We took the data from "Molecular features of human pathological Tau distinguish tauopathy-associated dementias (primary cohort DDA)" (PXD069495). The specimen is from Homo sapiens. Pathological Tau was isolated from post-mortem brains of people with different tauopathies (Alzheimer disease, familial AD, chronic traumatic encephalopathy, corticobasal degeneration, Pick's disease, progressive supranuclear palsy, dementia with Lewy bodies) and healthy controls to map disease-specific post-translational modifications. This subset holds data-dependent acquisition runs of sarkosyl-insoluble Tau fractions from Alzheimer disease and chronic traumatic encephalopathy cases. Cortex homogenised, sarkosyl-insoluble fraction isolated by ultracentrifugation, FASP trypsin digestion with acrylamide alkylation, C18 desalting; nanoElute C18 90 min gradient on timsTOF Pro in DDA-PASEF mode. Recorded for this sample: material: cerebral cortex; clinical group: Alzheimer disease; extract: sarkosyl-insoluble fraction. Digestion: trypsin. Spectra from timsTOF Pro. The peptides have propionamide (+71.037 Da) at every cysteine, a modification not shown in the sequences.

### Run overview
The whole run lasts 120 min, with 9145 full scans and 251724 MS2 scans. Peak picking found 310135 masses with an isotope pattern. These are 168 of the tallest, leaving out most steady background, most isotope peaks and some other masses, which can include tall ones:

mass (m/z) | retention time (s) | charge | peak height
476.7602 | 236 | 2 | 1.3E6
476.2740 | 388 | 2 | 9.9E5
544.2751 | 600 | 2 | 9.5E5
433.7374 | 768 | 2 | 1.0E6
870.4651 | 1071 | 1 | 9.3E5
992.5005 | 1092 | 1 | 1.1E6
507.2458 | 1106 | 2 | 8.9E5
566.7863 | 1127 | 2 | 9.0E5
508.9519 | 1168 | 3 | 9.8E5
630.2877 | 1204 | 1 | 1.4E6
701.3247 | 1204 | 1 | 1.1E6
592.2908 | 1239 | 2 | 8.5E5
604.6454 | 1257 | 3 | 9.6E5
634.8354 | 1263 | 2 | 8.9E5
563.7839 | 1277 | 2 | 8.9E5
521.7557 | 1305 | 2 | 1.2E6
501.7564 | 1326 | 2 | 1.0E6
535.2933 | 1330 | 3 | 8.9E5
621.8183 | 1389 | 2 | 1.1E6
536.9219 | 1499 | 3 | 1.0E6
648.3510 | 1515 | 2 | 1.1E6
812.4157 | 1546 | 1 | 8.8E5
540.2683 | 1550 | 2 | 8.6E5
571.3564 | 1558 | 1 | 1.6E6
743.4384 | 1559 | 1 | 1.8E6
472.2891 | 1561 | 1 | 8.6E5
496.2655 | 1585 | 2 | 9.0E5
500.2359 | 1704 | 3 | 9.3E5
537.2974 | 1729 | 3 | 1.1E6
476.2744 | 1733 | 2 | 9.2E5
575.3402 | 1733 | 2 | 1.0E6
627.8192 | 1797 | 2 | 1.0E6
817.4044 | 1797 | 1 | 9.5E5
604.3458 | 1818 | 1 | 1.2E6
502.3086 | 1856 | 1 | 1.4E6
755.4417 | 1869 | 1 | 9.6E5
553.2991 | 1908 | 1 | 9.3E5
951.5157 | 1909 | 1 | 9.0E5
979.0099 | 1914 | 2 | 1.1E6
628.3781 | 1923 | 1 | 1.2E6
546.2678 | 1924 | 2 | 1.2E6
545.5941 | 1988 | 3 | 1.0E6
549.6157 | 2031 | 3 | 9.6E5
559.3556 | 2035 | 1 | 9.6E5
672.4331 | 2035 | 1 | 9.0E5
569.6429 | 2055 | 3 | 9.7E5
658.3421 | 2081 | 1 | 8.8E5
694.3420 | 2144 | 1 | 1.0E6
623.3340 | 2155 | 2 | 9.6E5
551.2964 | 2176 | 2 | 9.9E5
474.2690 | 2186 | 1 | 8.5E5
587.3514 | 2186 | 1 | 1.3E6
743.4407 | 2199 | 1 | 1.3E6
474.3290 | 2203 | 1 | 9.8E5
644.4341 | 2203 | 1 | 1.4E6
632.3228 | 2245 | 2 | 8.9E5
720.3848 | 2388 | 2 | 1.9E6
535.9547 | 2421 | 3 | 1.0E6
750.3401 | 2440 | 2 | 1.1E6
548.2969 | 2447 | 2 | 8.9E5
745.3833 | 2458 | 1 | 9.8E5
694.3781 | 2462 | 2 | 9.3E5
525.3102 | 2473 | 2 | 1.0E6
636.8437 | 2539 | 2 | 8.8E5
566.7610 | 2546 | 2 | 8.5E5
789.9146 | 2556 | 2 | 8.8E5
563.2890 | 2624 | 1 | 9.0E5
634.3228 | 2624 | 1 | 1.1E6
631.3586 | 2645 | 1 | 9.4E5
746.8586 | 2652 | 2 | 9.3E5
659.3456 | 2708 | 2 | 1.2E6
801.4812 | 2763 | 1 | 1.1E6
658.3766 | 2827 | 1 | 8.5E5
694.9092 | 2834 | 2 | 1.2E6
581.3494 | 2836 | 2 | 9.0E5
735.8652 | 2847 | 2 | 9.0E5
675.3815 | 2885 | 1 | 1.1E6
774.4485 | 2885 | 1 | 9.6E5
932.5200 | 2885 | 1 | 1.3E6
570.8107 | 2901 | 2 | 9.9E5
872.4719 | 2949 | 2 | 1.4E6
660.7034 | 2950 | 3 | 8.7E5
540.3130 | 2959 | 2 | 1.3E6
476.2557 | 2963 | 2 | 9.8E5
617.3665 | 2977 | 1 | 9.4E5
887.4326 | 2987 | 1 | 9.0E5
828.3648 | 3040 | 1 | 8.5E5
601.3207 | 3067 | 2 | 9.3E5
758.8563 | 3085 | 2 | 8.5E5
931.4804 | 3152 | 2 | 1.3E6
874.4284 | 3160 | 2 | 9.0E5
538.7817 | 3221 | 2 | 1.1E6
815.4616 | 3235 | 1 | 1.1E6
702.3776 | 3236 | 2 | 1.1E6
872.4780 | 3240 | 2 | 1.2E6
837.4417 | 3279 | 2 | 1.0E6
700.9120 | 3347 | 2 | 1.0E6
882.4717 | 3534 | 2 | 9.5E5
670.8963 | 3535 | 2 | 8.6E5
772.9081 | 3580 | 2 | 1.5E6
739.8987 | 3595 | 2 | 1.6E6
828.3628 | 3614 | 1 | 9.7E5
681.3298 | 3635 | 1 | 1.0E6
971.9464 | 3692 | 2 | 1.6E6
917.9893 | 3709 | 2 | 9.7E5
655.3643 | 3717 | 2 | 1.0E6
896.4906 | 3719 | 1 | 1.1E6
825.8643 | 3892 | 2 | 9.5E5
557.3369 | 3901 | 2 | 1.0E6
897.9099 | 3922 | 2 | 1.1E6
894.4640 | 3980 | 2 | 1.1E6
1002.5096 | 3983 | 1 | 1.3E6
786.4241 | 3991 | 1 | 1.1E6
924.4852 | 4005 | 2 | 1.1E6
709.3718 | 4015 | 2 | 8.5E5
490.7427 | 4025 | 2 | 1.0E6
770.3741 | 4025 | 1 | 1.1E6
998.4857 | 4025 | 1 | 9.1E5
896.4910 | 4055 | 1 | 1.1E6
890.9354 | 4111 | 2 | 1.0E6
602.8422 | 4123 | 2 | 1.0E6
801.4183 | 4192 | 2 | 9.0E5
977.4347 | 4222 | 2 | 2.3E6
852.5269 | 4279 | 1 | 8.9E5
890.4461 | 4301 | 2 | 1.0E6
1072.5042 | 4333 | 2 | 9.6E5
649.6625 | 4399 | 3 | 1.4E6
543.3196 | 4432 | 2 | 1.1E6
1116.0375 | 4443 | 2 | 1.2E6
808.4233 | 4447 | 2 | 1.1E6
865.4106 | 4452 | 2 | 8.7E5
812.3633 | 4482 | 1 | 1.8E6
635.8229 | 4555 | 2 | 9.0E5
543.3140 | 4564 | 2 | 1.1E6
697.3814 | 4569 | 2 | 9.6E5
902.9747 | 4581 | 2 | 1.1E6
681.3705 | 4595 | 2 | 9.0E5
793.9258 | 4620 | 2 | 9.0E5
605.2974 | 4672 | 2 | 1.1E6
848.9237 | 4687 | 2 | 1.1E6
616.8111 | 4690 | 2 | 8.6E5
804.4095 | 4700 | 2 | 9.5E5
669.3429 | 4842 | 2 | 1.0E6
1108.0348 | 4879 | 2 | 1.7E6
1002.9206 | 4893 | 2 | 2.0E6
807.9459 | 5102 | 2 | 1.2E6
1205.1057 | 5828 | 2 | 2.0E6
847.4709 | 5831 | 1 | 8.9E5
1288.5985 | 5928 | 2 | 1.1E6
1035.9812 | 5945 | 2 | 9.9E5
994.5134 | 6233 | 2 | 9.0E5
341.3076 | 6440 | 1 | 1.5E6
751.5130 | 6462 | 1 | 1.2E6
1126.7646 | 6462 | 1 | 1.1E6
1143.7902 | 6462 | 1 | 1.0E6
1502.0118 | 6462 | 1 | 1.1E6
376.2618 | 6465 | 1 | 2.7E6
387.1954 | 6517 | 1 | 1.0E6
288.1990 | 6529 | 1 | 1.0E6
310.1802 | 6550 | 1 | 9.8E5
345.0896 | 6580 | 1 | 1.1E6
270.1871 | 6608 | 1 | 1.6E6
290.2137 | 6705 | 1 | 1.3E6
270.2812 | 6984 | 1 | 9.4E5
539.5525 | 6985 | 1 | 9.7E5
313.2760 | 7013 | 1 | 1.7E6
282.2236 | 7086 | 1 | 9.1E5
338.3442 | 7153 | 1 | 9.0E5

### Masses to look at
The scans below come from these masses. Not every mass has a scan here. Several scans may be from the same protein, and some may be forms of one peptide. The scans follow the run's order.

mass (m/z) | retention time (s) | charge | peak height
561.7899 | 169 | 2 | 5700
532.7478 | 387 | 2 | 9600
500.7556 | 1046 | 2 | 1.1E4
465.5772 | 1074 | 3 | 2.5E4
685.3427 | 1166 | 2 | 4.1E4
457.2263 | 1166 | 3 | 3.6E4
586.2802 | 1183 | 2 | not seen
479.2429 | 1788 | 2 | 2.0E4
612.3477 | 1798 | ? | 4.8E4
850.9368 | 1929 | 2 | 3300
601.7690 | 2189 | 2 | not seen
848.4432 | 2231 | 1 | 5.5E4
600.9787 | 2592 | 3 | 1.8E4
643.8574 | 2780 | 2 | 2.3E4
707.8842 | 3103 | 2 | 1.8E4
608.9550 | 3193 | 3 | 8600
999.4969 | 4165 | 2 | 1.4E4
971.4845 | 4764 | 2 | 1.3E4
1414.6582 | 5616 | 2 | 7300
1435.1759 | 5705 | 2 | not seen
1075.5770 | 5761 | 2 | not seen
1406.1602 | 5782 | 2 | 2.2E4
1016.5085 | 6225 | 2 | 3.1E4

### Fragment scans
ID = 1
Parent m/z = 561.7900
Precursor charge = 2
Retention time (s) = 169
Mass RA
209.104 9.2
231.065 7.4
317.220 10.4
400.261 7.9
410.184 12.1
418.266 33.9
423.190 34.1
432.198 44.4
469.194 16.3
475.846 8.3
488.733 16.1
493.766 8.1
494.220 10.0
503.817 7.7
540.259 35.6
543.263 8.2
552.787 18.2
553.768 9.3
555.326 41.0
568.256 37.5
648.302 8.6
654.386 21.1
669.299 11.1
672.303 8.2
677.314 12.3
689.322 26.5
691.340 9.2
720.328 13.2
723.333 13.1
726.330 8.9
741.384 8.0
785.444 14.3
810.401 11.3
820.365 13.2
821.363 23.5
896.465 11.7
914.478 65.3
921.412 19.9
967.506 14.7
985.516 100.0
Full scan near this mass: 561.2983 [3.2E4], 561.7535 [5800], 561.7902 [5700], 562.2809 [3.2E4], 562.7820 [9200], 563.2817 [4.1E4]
Possible identities:
  HAEMVHTGLK (confidence 0.99)
Protein: Adenylyl cyclase-associated protein 1 (CAP1, Q01518)
Fragment annotation: y3 +GLK at 317.220; y4 +T at 418.266; y5 +H at 555.326; y6 +V at 654.386; y7 +M at 785.444; y8 +E at 914.478; y9 +A at 985.516; b2 +HA at 209.104; b4 +EM at 469.194; b5 +V at 568.256; b8^2 +HTG at 432.198; b9^2 +L at 488.733; y4-H2O at 400.261; y8-H2O at 896.465; y9-H2O at 967.506; b8-H2O^2 at 423.190; a5 at 540.259; precursor-H2O^2 at 552.787

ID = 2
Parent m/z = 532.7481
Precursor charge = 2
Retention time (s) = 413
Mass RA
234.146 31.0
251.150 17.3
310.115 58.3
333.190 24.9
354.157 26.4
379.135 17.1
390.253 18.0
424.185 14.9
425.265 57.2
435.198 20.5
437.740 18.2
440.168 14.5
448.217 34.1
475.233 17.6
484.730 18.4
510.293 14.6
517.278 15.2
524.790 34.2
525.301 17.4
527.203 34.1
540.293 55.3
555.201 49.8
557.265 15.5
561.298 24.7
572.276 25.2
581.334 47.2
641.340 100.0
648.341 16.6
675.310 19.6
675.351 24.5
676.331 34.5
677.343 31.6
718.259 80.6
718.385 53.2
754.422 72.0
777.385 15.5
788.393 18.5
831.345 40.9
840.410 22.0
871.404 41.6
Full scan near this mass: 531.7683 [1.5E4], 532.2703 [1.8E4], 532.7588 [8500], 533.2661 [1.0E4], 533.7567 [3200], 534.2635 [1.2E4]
Possible identities:
  DGCHAYLSK (confidence 0.99)
Protein: Adenylyl cyclase-associated protein 1 (CAP1, Q01518)
Fragment annotation: y2 +SK at 234.146; y4 +YL at 510.293; y5 +A at 581.334; y6 +H at 718.385; y8^2 +GC at 475.233; b5 at 555.201; b6 +Y at 718.259; b7 +L at 831.345; a5 at 527.203

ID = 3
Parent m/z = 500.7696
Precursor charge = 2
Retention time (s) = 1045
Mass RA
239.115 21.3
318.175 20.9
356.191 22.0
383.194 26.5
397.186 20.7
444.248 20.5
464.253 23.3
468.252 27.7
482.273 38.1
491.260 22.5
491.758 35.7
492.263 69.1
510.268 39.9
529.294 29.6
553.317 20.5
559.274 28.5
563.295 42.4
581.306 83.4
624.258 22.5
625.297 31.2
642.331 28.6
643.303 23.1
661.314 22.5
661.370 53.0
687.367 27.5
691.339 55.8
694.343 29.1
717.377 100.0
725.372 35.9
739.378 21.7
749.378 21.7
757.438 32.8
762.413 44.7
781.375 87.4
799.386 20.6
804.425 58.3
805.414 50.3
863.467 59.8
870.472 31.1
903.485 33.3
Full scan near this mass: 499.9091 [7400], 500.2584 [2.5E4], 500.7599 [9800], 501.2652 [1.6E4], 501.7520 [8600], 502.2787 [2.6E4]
Possible identities:
  HTTGLAWSK (confidence 0.99)
Protein: Adenylyl cyclase-associated protein 1 (CAP1, Q01518)
Fragment annotation: y4 at 491.260; y6 +GL at 661.370; y7 +T at 762.413; y8 +T at 863.467; b2 +HT at 239.115; b4 +TG at 397.186; b5 +L at 510.268; b6 +A at 581.306; b5-H2O at 492.263; b6-H2O at 563.295; b7-H2O at 749.378; a5 at 482.273; precursor-H2O^2 at 491.758

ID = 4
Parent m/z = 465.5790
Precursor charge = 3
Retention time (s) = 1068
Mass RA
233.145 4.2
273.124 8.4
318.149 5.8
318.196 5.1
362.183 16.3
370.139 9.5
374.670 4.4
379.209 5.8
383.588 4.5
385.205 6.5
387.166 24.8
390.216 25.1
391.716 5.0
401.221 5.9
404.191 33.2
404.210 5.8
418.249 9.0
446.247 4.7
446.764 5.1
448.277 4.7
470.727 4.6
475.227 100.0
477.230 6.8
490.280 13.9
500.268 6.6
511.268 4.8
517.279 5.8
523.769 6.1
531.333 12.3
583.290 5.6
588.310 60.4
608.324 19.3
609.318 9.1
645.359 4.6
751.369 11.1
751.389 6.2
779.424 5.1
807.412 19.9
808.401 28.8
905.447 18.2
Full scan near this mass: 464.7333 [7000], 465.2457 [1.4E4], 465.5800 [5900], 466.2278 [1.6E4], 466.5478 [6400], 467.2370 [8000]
Possible identities:
  [-18.0106]-EIHKPGYLANDR (confidence 0.70)
  something unlisted (confidence 0.30)
Protein: Radixin (RDX, P35241), if the peptide is right
Fragment annotation: y3 +NDR at 404.191; y4 +A at 475.227; y5 +L at 588.310; y6 +Y at 751.369; y7 +G at 808.401; y8 +P at 905.447; y9^2 +K at 517.279; b3 +[-18.0106]-EIH at 362.183; b4 +K at 490.280; b7 +PGY at 807.412; b7^2 at 404.210; y2-NH3 at 273.124; y3-NH3 at 387.166; a7 at 779.424

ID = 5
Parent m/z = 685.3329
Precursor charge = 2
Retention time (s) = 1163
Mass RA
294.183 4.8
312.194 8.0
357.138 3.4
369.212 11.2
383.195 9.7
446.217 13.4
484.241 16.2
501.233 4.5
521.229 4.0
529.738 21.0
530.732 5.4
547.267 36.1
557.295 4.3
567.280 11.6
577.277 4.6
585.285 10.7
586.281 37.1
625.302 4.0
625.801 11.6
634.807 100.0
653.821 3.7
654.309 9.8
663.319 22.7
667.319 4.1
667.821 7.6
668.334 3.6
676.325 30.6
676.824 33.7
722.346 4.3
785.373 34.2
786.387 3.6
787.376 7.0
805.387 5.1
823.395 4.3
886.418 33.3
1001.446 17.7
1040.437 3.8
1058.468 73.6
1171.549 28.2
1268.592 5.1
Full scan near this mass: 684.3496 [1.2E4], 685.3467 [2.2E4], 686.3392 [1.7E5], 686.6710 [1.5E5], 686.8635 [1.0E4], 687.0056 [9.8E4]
Possible identities:
  TPLGDTTHTCPR (confidence 0.99)
Protein: Immunoglobulin heavy constant gamma 3 (IGHG3, P01860)
Fragment annotation: y3 +CPR at 446.217; y4 +T at 547.267; y6 +TH at 785.373; y7 +T at 886.418; y8 +D at 1001.446; y8^2 at 501.233; y9 +G at 1058.468; y9^2 at 529.738; y10 +L at 1171.549; y10^2 at 586.281; y11 +P at 1268.592; y11^2 at 634.807; b3 +TPL at 312.194; b4 +G at 369.212; b5 +D at 484.241; b6 +T at 585.285; b8 +TH at 823.395; y9-NH3^2 at 521.229; y10-H2O^2 at 577.277; y11-H2O^2 at 625.801; b3-H2O at 294.183; b6-H2O at 567.280; b8-H2O at 805.387; a6 at 557.295; precursor-H2O^2 at 676.325; precursor-NH3^2 at 676.824; internal-PLGD at 383.195

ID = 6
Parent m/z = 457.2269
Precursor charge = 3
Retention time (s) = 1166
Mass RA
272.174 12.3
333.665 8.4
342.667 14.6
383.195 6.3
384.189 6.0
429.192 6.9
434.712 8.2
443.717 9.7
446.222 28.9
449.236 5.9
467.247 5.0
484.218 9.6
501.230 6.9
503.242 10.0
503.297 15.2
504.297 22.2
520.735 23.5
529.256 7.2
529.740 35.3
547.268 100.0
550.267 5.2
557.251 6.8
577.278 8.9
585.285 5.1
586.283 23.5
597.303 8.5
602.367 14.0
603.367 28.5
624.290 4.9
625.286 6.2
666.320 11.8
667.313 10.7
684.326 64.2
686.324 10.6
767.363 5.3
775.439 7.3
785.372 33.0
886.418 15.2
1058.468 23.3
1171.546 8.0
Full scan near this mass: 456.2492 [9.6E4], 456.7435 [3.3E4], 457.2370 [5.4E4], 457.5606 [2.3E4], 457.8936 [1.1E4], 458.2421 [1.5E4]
The same neutral mass as scan 5, in a different charge state and at about the same time. The peaks in common include that scan's y4, y6, y7, y8^2, y9, y9^2, y10 and y10^2.
Possible identities:
  TPLGDTTHTCPR (confidence 0.99)
Protein: Immunoglobulin heavy constant gamma 3 (IGHG3, P01860)
Fragment annotation: y2 +PR at 272.174; y3 +C at 446.222; y4 +T at 547.268; y5 +H at 684.326; y5^2 at 342.667; y6 +T at 785.372; y7 +T at 886.418; y7^2 at 443.717; y8^2 +D at 501.230; y9 +G at 1058.468; y9^2 at 529.740; y10 +L at 1171.546; y10^2 at 586.283; b6 at 585.285; b7 +T at 686.324; y3-NH3 at 429.192; y4-H2O at 529.256; y5-H2O at 666.320; y5-H2O^2 at 333.665; y6-H2O at 767.363; y6-H2O^2 at 384.189; y7-H2O^2 at 434.712; y9-H2O^2 at 520.735; y10-H2O^2 at 577.278; internal-PLGD at 383.195

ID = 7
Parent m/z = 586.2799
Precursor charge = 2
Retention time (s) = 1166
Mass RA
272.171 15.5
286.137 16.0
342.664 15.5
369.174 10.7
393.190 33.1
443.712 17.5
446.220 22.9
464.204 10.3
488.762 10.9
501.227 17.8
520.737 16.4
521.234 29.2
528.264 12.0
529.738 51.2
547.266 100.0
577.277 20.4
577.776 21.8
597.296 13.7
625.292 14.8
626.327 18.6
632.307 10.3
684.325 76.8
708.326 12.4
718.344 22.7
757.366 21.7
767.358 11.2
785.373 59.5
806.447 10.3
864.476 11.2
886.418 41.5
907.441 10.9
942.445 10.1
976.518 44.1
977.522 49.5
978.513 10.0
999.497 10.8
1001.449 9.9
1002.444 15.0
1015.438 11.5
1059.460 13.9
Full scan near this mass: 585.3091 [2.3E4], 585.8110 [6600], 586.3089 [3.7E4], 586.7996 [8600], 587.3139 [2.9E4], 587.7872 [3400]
Against scan 5, this peptide measures about 198.11 Da lighter. Shared peaks include scan 5's y3, y4, y6, y7, y8, y8^2 and y9^2. Moved by the same mass: scan 5's b5 to 286.137 (b3 here), b8 to 625.292 (b6 here).
Possible identities:
  LGDTTHTCPR (confidence 0.99)
Protein: Immunoglobulin heavy constant gamma 3 (IGHG3, P01860)
Fragment annotation: y2 +PR at 272.171; y3 +C at 446.220; y4 +T at 547.266; y5 +H at 684.325; y5^2 at 342.664; y6 +T at 785.373; y6^2 at 393.190; y7 +T at 886.418; y7^2 at 443.712; y8 +D at 1001.449; y8^2 at 501.227; y9^2 +G at 529.738; b3 +LGD at 286.137; b6 +TTH at 625.292; y6-H2O at 767.358; y9-H2O^2 at 520.737; b4-H2O at 369.174; b7-H2O at 708.326; a6 at 597.296; precursor-H2O^2 at 577.277; precursor-H2O^2 13C at 577.776

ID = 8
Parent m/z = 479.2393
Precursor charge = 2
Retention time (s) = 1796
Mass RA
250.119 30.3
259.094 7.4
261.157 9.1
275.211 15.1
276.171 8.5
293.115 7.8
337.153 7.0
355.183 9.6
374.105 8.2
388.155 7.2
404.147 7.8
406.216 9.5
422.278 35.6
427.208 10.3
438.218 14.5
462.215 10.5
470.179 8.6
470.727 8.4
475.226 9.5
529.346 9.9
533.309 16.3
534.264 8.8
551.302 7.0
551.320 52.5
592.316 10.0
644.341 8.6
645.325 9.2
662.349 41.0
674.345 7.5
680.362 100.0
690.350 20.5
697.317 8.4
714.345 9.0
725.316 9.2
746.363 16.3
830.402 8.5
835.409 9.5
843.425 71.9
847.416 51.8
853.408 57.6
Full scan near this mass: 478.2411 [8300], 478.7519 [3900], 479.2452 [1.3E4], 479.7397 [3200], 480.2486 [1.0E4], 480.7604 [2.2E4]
Possible identities:
  NYEEFKK (confidence 0.99)
Protein: Tubulin polymerization-promoting protein family member 3 (TPPP3, Q9BW30)
Fragment annotation: y2 +KK at 275.211; y3 +F at 422.278; y4 +E at 551.320; y5 +E at 680.362; y6 +Y at 843.425; y4-H2O at 533.309; y5-H2O at 662.349; a2 at 250.119; precursor-NH3^2 at 470.727; internal-EE at 259.094; internal-FK at 276.171; internal-YE at 293.115

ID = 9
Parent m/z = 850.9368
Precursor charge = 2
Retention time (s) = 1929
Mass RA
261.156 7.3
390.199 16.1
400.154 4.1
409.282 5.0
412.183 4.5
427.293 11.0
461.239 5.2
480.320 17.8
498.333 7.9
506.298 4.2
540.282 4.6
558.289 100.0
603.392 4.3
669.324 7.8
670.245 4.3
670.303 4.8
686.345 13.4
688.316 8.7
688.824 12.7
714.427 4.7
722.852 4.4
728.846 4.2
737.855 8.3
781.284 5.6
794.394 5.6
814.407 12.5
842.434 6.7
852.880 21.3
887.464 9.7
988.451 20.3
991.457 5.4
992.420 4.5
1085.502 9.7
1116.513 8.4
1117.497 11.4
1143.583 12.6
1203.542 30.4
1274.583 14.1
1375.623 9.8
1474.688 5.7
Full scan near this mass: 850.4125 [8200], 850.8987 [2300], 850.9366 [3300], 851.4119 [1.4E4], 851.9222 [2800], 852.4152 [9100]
Possible identities:
  LLVTASQCQQPAENK (confidence 0.99)
Protein: Adenylyl cyclase-associated protein 1 (CAP1, Q01518)
Fragment annotation: y2 +NK at 261.156; y3 +E at 390.199; y4 +A at 461.239; y5 +P at 558.289; y6 +Q at 686.345; y7 +Q at 814.407; y8 +C at 988.451; y9 +Q at 1116.513; y10 +S at 1203.542; y11 +A at 1274.583; y12 +T at 1375.623; y12^2 at 688.316; y13 +V at 1474.688; y13^2 at 737.855; y14^2 +L at 794.394; b4 at 427.293; b5 +A at 498.333; b8 +SQC at 887.464; b10 +QQ at 1143.583; y5-H2O at 540.282; y6-NH3 at 669.324; y13-H2O^2 at 728.846; b4-H2O at 409.282; b5-H2O at 480.320; precursor-NH3^2 at 842.434; internal-PAEN at 412.183; y12^2 13C at 688.824

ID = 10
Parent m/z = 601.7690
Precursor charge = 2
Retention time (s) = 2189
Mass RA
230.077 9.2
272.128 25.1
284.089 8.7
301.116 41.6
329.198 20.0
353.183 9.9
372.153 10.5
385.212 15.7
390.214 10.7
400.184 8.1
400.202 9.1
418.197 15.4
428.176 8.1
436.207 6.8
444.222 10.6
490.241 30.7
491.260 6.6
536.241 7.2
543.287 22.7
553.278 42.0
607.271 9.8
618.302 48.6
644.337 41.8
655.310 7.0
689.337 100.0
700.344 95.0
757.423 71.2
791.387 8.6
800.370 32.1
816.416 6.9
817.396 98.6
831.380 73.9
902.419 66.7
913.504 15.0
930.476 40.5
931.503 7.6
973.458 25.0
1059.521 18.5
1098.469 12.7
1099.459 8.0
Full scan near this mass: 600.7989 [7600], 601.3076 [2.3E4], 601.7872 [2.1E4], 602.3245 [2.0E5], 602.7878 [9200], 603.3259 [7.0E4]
Possible identities:
  NDAAMFYTNR (confidence 0.99)
Protein: Adenylyl cyclase-associated protein 1 (CAP1, Q01518)
Fragment annotation: y3 +TNR at 390.214; y4 +Y at 553.278; y5 +F at 700.344; y6 +M at 831.380; y7 +A at 902.419; y8 +A at 973.458; b2 +ND at 230.077; b3 +A at 301.116; b4 +A at 372.153; y4-NH3 at 536.241; b3-NH3 at 284.089

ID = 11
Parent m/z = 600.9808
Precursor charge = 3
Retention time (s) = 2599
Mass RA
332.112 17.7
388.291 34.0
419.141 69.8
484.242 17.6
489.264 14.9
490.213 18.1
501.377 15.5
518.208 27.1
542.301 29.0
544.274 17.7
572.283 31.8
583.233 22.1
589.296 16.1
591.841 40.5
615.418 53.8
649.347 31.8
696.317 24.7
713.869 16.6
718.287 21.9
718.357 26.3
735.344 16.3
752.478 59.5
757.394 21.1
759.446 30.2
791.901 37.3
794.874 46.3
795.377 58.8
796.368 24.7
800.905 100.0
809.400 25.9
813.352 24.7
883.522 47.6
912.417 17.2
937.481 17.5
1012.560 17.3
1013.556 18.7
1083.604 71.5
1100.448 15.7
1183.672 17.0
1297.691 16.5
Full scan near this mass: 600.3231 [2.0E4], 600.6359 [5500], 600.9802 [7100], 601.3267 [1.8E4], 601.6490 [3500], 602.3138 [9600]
Possible identities:
  TVSSEDVAEMHNILKK (confidence 0.99)
Protein: Phosphatidylinositol 5-phosphate 4-kinase type-2 beta (PIP4K2B, P78356)
Fragment annotation: y3 +LKK at 388.291; y4 +I at 501.377; y5 +N at 615.418; y6 +H at 752.478; y7 +M at 883.522; y8 +E at 1012.560; y9 +A at 1083.604; y9^2 at 542.301; y10^2 +V at 591.841; y11 +D at 1297.691; y11^2 at 649.347; y12^2 +E at 713.869; y13^2 +S at 757.394; y14^2 +S at 800.905; y14-H2O^2 at 791.901; internal-SSED at 419.141; y8 13C at 1013.556

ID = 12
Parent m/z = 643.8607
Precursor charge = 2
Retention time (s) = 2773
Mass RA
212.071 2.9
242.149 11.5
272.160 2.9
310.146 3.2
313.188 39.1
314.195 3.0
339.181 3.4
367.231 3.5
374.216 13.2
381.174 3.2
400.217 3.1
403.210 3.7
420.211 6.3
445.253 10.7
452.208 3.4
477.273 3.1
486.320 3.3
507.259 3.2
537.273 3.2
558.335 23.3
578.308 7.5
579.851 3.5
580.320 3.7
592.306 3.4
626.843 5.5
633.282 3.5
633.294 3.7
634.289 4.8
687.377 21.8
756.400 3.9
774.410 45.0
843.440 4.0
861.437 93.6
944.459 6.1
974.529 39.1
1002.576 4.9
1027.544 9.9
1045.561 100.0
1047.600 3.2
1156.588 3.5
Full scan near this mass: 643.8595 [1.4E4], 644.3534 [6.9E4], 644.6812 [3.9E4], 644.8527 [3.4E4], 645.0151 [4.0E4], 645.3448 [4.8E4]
Possible identities:
  LQALSSELAQAR (confidence 0.99)
Protein: Radixin (RDX, P35241)
Fragment annotation: y3 +QAR at 374.216; y4 +A at 445.253; y5 +L at 558.335; y6 +E at 687.377; y7 +S at 774.410; y8 +S at 861.437; y9 +L at 974.529; y10 +A at 1045.561; b2 +LQ at 242.149; b3 +A at 313.188; y7-H2O at 756.400; y8-H2O at 843.440; y10-H2O at 1027.544; y11-NH3 at 1156.588; y11-H2O^2 at 578.308; internal-ALS at 272.160; internal-QALS at 400.217

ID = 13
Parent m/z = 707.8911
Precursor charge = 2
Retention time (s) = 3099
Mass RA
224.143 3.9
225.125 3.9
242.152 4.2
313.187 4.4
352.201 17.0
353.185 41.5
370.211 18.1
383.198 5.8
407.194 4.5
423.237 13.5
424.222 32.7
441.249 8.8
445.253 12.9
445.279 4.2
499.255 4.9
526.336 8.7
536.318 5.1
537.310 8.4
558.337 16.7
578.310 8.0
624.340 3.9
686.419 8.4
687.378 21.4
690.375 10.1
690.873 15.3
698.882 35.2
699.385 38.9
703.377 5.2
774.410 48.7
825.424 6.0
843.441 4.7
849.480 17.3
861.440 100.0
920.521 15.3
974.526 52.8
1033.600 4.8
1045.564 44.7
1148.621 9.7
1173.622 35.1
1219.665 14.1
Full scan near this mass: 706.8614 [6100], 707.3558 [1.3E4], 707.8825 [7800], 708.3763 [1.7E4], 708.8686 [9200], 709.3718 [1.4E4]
Against scan 12, the neutral mass is about 128.06 Da heavier. Recurring here: scan 12's y4, y5, y6, y7, y8, y9 and y10. Moved by the same mass: that scan's b2 to 370.211 (b3 here), b3 to 441.249 (b4 here).
Possible identities:
  QLQALSSELAQAR (confidence 0.99)
Protein: Radixin (RDX, P35241)
Fragment annotation: y4 at 445.253; y5 +L at 558.337; y6 +E at 687.378; y7 +S at 774.410; y8 +S at 861.440; y9 +L at 974.526; y10 +A at 1045.564; y11 +Q at 1173.622; b2 +QL at 242.152; b3 +Q at 370.211; b4 +A at 441.249; y11-H2O^2 at 578.310; b2-NH3 at 225.125; b3-H2O at 352.201; b3-NH3 at 353.185; b4-H2O at 423.237; b4-NH3 at 424.222; b5-H2O at 536.318; b6-NH3 at 624.340; precursor-H2O^2 at 698.882; internal-LQA at 313.187; precursor-H2O^2 13C at 699.385

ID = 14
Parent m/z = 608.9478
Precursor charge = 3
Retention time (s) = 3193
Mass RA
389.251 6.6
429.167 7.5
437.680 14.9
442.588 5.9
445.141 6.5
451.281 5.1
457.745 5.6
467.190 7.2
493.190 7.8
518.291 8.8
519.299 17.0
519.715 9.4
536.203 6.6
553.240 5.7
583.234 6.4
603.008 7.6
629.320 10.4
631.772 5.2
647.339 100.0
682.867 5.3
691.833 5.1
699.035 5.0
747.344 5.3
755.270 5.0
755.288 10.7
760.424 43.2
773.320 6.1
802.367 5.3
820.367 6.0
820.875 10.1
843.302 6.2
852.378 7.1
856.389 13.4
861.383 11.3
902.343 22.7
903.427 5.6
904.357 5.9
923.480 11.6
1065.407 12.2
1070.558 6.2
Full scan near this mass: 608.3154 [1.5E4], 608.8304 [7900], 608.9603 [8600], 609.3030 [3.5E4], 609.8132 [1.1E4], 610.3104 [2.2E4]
Possible identities:
  NAEEHCFYIEETLR (confidence 0.99)
Protein: EMILIN-2 (EMILIN2, Q9BXX0)
Fragment annotation: y3 +TLR at 389.251; y4 +E at 518.291; y5 +E at 647.339; y6 +I at 760.424; y7 +Y at 923.480; y8 +F at 1070.558; y12^2 at 820.367; b6 at 755.270; b7 +F at 902.343; b8 +Y at 1065.407; y5-H2O at 629.320; y11-NH3^2 at 747.344; internal-AEEH at 467.190; y12^2 13C at 820.875

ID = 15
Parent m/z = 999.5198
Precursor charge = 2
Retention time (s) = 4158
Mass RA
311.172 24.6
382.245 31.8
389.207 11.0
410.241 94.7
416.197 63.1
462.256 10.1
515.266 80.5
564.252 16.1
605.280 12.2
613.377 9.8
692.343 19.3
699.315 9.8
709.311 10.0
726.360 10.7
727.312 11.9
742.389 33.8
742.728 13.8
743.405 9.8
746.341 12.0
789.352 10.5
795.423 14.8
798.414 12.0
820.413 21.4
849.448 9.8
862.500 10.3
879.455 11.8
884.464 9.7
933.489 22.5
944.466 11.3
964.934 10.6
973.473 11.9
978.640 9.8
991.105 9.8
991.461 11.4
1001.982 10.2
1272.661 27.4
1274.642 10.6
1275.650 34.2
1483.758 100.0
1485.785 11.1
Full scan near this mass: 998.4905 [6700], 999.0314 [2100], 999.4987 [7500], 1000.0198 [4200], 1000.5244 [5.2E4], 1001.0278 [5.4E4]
Possible identities:
  LQCVPNPELLQTEDSLK (confidence 0.90)
Protein: Protein VAC14 homolog (VAC14, Q08AM6)
Fragment annotation: y4 at 462.256; y6 +TE at 692.343; y7 +Q at 820.413; y8 +L at 933.489; y11 +PEL at 1272.661; y13 +PN at 1483.758; y13^2 at 742.389; b3 +LQC at 416.197; b4 +V at 515.266; b6 +PN at 726.360; internal-VPN at 311.172

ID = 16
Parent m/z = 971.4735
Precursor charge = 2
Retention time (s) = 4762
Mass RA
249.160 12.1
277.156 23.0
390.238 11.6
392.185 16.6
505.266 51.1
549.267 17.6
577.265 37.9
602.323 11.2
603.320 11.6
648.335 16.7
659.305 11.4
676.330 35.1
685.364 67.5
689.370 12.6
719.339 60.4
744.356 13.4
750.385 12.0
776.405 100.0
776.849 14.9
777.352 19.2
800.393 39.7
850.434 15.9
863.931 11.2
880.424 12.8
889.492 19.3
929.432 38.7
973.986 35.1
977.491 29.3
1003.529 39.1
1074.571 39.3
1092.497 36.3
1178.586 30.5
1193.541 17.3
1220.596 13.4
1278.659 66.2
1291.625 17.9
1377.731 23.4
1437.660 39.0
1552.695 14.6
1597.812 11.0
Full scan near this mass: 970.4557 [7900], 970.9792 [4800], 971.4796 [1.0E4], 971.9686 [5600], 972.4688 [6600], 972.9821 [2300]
Possible identities:
  IYIDPFTYEDPNEAVR (confidence 0.99)
Protein: Ephrin type-B receptor 2 (EPHB2, P29323) (or a close relative)
Fragment annotation: y6 at 685.364; y7 +D at 800.393; y8 +E at 929.432; y9 +Y at 1092.497; y10 +T at 1193.541; y12 +PF at 1437.660; y12^2 at 719.339; y13 +D at 1552.695; y13^2 at 776.849; b2 +IY at 277.156; b3 +I at 390.238; b4 +D at 505.266; b5 +P at 602.323; b7 +FT at 850.434; a2 at 249.160; internal-YID at 392.185; y13^2 13C at 777.352

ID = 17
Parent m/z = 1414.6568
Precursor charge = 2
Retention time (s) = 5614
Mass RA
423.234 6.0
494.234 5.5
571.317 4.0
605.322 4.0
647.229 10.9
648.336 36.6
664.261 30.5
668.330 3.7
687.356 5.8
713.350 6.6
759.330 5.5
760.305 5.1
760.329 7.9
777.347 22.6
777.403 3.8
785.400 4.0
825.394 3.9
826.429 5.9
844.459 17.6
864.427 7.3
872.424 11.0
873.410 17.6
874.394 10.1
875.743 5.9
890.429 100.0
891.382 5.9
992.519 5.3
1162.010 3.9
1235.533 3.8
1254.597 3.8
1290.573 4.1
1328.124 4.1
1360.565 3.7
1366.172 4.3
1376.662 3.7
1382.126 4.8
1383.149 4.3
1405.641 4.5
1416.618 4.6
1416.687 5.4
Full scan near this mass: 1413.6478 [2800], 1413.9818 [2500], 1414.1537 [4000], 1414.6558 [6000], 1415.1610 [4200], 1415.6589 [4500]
Possible identities:
  SSEM[+15.9949]NVLIPTEGGDFN[+0.9840]EFPVPEQFK (confidence 0.30)
  SSEM[+15.9949]NVLIPTEGGDFNEFPVPEQFK picked at isotope +1 (confidence 0.15)
  something unlisted (confidence 0.55)
Protein: Adenylyl cyclase-associated protein 1 (CAP1, Q01518), if the peptide is right
Fragment annotation for the first candidate: y5 at 648.336; y7 +PV at 844.459; b6 at 664.261; b7 +L at 777.347; b8 +I at 890.429; y22-NH3^2 at 1254.597; b6-NH3 at 647.229; b7-CH4SO at 713.350; b7-H2O at 759.330; b8-CH4SO at 826.429; b8-H2O at 872.424; b8-NH3 at 873.410; precursor-H2O^2 at 1405.641

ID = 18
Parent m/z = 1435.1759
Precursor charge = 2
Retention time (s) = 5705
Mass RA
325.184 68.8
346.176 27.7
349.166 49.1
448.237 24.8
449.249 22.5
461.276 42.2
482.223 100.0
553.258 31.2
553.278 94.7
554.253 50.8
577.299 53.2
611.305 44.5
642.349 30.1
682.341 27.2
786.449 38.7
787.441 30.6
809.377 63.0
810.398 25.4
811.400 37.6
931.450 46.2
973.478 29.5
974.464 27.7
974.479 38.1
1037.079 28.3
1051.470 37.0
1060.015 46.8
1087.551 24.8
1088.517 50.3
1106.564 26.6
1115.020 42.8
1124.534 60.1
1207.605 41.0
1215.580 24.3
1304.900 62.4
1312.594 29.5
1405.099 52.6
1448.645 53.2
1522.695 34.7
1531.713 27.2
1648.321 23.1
Possible identities:
  [-17.0265]-QLQEAAQGPTVTMTTNELYQAYVDSK (confidence 0.99)
Protein: EMILIN-2 (EMILIN2, Q9BXX0)
Fragment annotation: y3 +DSK at 349.166; y4 +V at 448.237; y5 +Y at 611.305; y6 +A at 682.341; y7 +Q at 810.398; y8 +Y at 973.478; y10 +EL at 1215.580; y13 +TTN at 1531.713; b4 at 482.223; b5 +A at 553.258; b8 +AQG at 809.377; b11 +PTV at 1106.564; b12 +T at 1207.605; y11-NH3 at 1312.594; y20-NH3^2 at 1115.020; b11-H2O at 1088.517; b15-H2O at 1522.695; a3 at 325.184

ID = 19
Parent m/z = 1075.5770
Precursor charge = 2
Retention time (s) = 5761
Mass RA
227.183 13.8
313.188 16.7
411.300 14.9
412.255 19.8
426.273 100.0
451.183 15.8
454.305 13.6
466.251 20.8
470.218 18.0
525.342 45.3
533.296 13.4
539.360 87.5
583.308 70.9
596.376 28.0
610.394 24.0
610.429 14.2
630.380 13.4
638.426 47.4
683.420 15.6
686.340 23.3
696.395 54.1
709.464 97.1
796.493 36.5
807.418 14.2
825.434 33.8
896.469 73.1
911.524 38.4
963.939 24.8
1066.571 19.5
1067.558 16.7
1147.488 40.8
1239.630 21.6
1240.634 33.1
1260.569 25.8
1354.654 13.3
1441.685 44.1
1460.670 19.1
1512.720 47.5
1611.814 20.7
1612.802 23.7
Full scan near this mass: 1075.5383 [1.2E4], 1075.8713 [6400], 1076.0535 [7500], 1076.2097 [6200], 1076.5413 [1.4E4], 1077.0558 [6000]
Possible identities:
  LIAQIVASDPDFYSEAILGK (confidence 0.90)
Protein: Ubiquitin thioesterase OTU1 (YOD1, Q5VVQ6)
Fragment annotation: y6 at 630.380; y11 at 1239.630; y12 +D at 1354.654; y13 +S at 1441.685; y14 +A at 1512.720; y15 +V at 1611.814; b4 at 426.273; b5 +I at 539.360; b6 +V at 638.426; b7 +A at 709.464; b8 +S at 796.493; b9 +D at 911.524; a6 at 610.429; precursor-H2O^2 at 1066.571; internal-IAQ at 313.188; internal-AQIV at 412.255; internal-YSEA at 451.183

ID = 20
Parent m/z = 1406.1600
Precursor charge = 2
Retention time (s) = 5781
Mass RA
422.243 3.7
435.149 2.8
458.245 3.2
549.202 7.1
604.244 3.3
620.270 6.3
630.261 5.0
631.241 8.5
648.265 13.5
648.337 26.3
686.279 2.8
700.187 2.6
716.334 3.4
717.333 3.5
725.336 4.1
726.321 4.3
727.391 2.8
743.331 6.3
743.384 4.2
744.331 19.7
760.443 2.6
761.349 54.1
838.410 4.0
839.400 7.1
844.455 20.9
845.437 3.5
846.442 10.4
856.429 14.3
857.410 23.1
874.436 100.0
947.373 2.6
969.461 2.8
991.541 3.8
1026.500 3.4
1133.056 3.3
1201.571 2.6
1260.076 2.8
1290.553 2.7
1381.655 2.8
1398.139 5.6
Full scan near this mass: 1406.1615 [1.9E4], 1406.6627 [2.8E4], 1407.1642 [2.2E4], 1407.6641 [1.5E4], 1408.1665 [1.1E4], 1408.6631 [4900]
Possible identities:
  SSEMNVLIPTEGGDFNEFPVPEQFK (confidence 0.90)
Protein: Adenylyl cyclase-associated protein 1 (CAP1, Q01518)
Fragment annotation: y3 +QFK at 422.243; y5 +PE at 648.337; y7 +PV at 844.455; y8 +F at 991.541; y11 +FNE at 1381.655; y17^2 at 969.461; b4 at 435.149; b5 +N at 549.202; b6 +V at 648.265; b7 +L at 761.349; b8 +I at 874.436; b11 +PTE at 1201.571; b6-H2O at 630.261; b6-NH3 at 631.241; b7-H2O at 743.331; b7-NH3 at 744.331; b8-H2O at 856.429; b8-NH3 at 857.410; a6 at 620.270; a8 at 846.442; internal-MNVL at 458.245

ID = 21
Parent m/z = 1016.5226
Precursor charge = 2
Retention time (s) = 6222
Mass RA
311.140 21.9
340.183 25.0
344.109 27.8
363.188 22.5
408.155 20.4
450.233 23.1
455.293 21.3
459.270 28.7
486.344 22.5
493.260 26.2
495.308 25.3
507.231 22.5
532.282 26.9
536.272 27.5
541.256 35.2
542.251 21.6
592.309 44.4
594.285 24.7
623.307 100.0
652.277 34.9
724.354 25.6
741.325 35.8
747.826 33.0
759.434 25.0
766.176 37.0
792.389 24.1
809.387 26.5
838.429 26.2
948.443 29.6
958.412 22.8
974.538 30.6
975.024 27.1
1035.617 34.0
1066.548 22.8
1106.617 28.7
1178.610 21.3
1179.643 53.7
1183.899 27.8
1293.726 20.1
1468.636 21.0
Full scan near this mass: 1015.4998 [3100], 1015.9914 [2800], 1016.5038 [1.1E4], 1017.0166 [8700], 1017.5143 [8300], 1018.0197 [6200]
Possible identities:
  EVYFMAIIDILTPYDTK (confidence 0.90)
Protein: Phosphatidylinositol 5-phosphate 4-kinase type-2 beta (PIP4K2B, P78356)
Fragment annotation: y3 +DTK at 363.188; y5 +PY at 623.307; y6 +T at 724.354; y10 at 1178.610; b6 at 741.325; b5-H2O at 652.277

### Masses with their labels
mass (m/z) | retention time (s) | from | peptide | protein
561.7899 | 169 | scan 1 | HAEMVHTGLK | CAP1
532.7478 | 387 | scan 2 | DGCHAYLSK | CAP1
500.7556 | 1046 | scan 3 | HTTGLAWSK | CAP1
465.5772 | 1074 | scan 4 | [-18.0106]-EIHKPGYLANDR (uncertain) | RDX, if the peptide is right
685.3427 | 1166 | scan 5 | TPLGDTTHTCPR | IGHG3
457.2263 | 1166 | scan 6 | TPLGDTTHTCPR | IGHG3
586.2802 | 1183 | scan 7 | LGDTTHTCPR | IGHG3
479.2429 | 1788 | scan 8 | NYEEFKK | TPPP3
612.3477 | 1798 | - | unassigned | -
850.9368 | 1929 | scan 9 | LLVTASQCQQPAENK | CAP1
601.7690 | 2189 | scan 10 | NDAAMFYTNR | CAP1
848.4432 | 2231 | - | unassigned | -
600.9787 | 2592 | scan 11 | TVSSEDVAEMHNILKK | PIP4K2B
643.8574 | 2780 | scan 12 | LQALSSELAQAR | RDX
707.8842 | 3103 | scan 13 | QLQALSSELAQAR | RDX
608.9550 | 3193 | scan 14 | NAEEHCFYIEETLR | EMILIN2
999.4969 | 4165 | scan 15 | LQCVPNPELLQTEDSLK | VAC14
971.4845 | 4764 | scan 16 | IYIDPFTYEDPNEAVR | EPHB2 (or a close relative)
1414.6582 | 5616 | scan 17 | SSEM[+15.9949]NVLIPTEGGDFN[+0.9840]EFPVPEQFK (only a guess) | CAP1, if the peptide is right
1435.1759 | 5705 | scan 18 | [-17.0265]-QLQEAAQGPTVTMTTNELYQAYVDSK | EMILIN2
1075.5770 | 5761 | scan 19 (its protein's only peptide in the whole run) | LIAQIVASDPDFYSEAILGK | YOD1 (rests on one peptide)
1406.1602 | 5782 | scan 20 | SSEMNVLIPTEGGDFNEFPVPEQFK | CAP1
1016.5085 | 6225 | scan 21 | EVYFMAIIDILTPYDTK | PIP4K2B

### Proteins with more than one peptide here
- Scans 1, 2, 3, 9, 10 and 20: 6 peptides of Adenylyl cyclase-associated protein 1 (CAP1, Q01518). These scans cover residues 72-81, 86-100, 158-167, 201-209, 414-422 and 434-458 of its 475 residues. Scan 17 may belong here too.
- Scans 5, 6 and 7: 2 peptides of Immunoglobulin heavy constant gamma 3 (IGHG3, P01860). These scans cover residues 102-113 of its 446 residues.
- Scans 11 and 21: 2 peptides of Phosphatidylinositol 5-phosphate 4-kinase type-2 beta (PIP4K2B, P78356). These scans cover residues 151-166 and 361-377 of its 416 residues.
- Scans 12 and 13: 2 peptides of Radixin (RDX, P35241). These scans cover residues 527-539 of its 583 residues. Scan 4 may belong here too.
- Scans 14 and 18: 2 peptides of EMILIN-2 (EMILIN2, Q9BXX0). These scans cover residues 296-321 and 463-476 of its 1053 residues.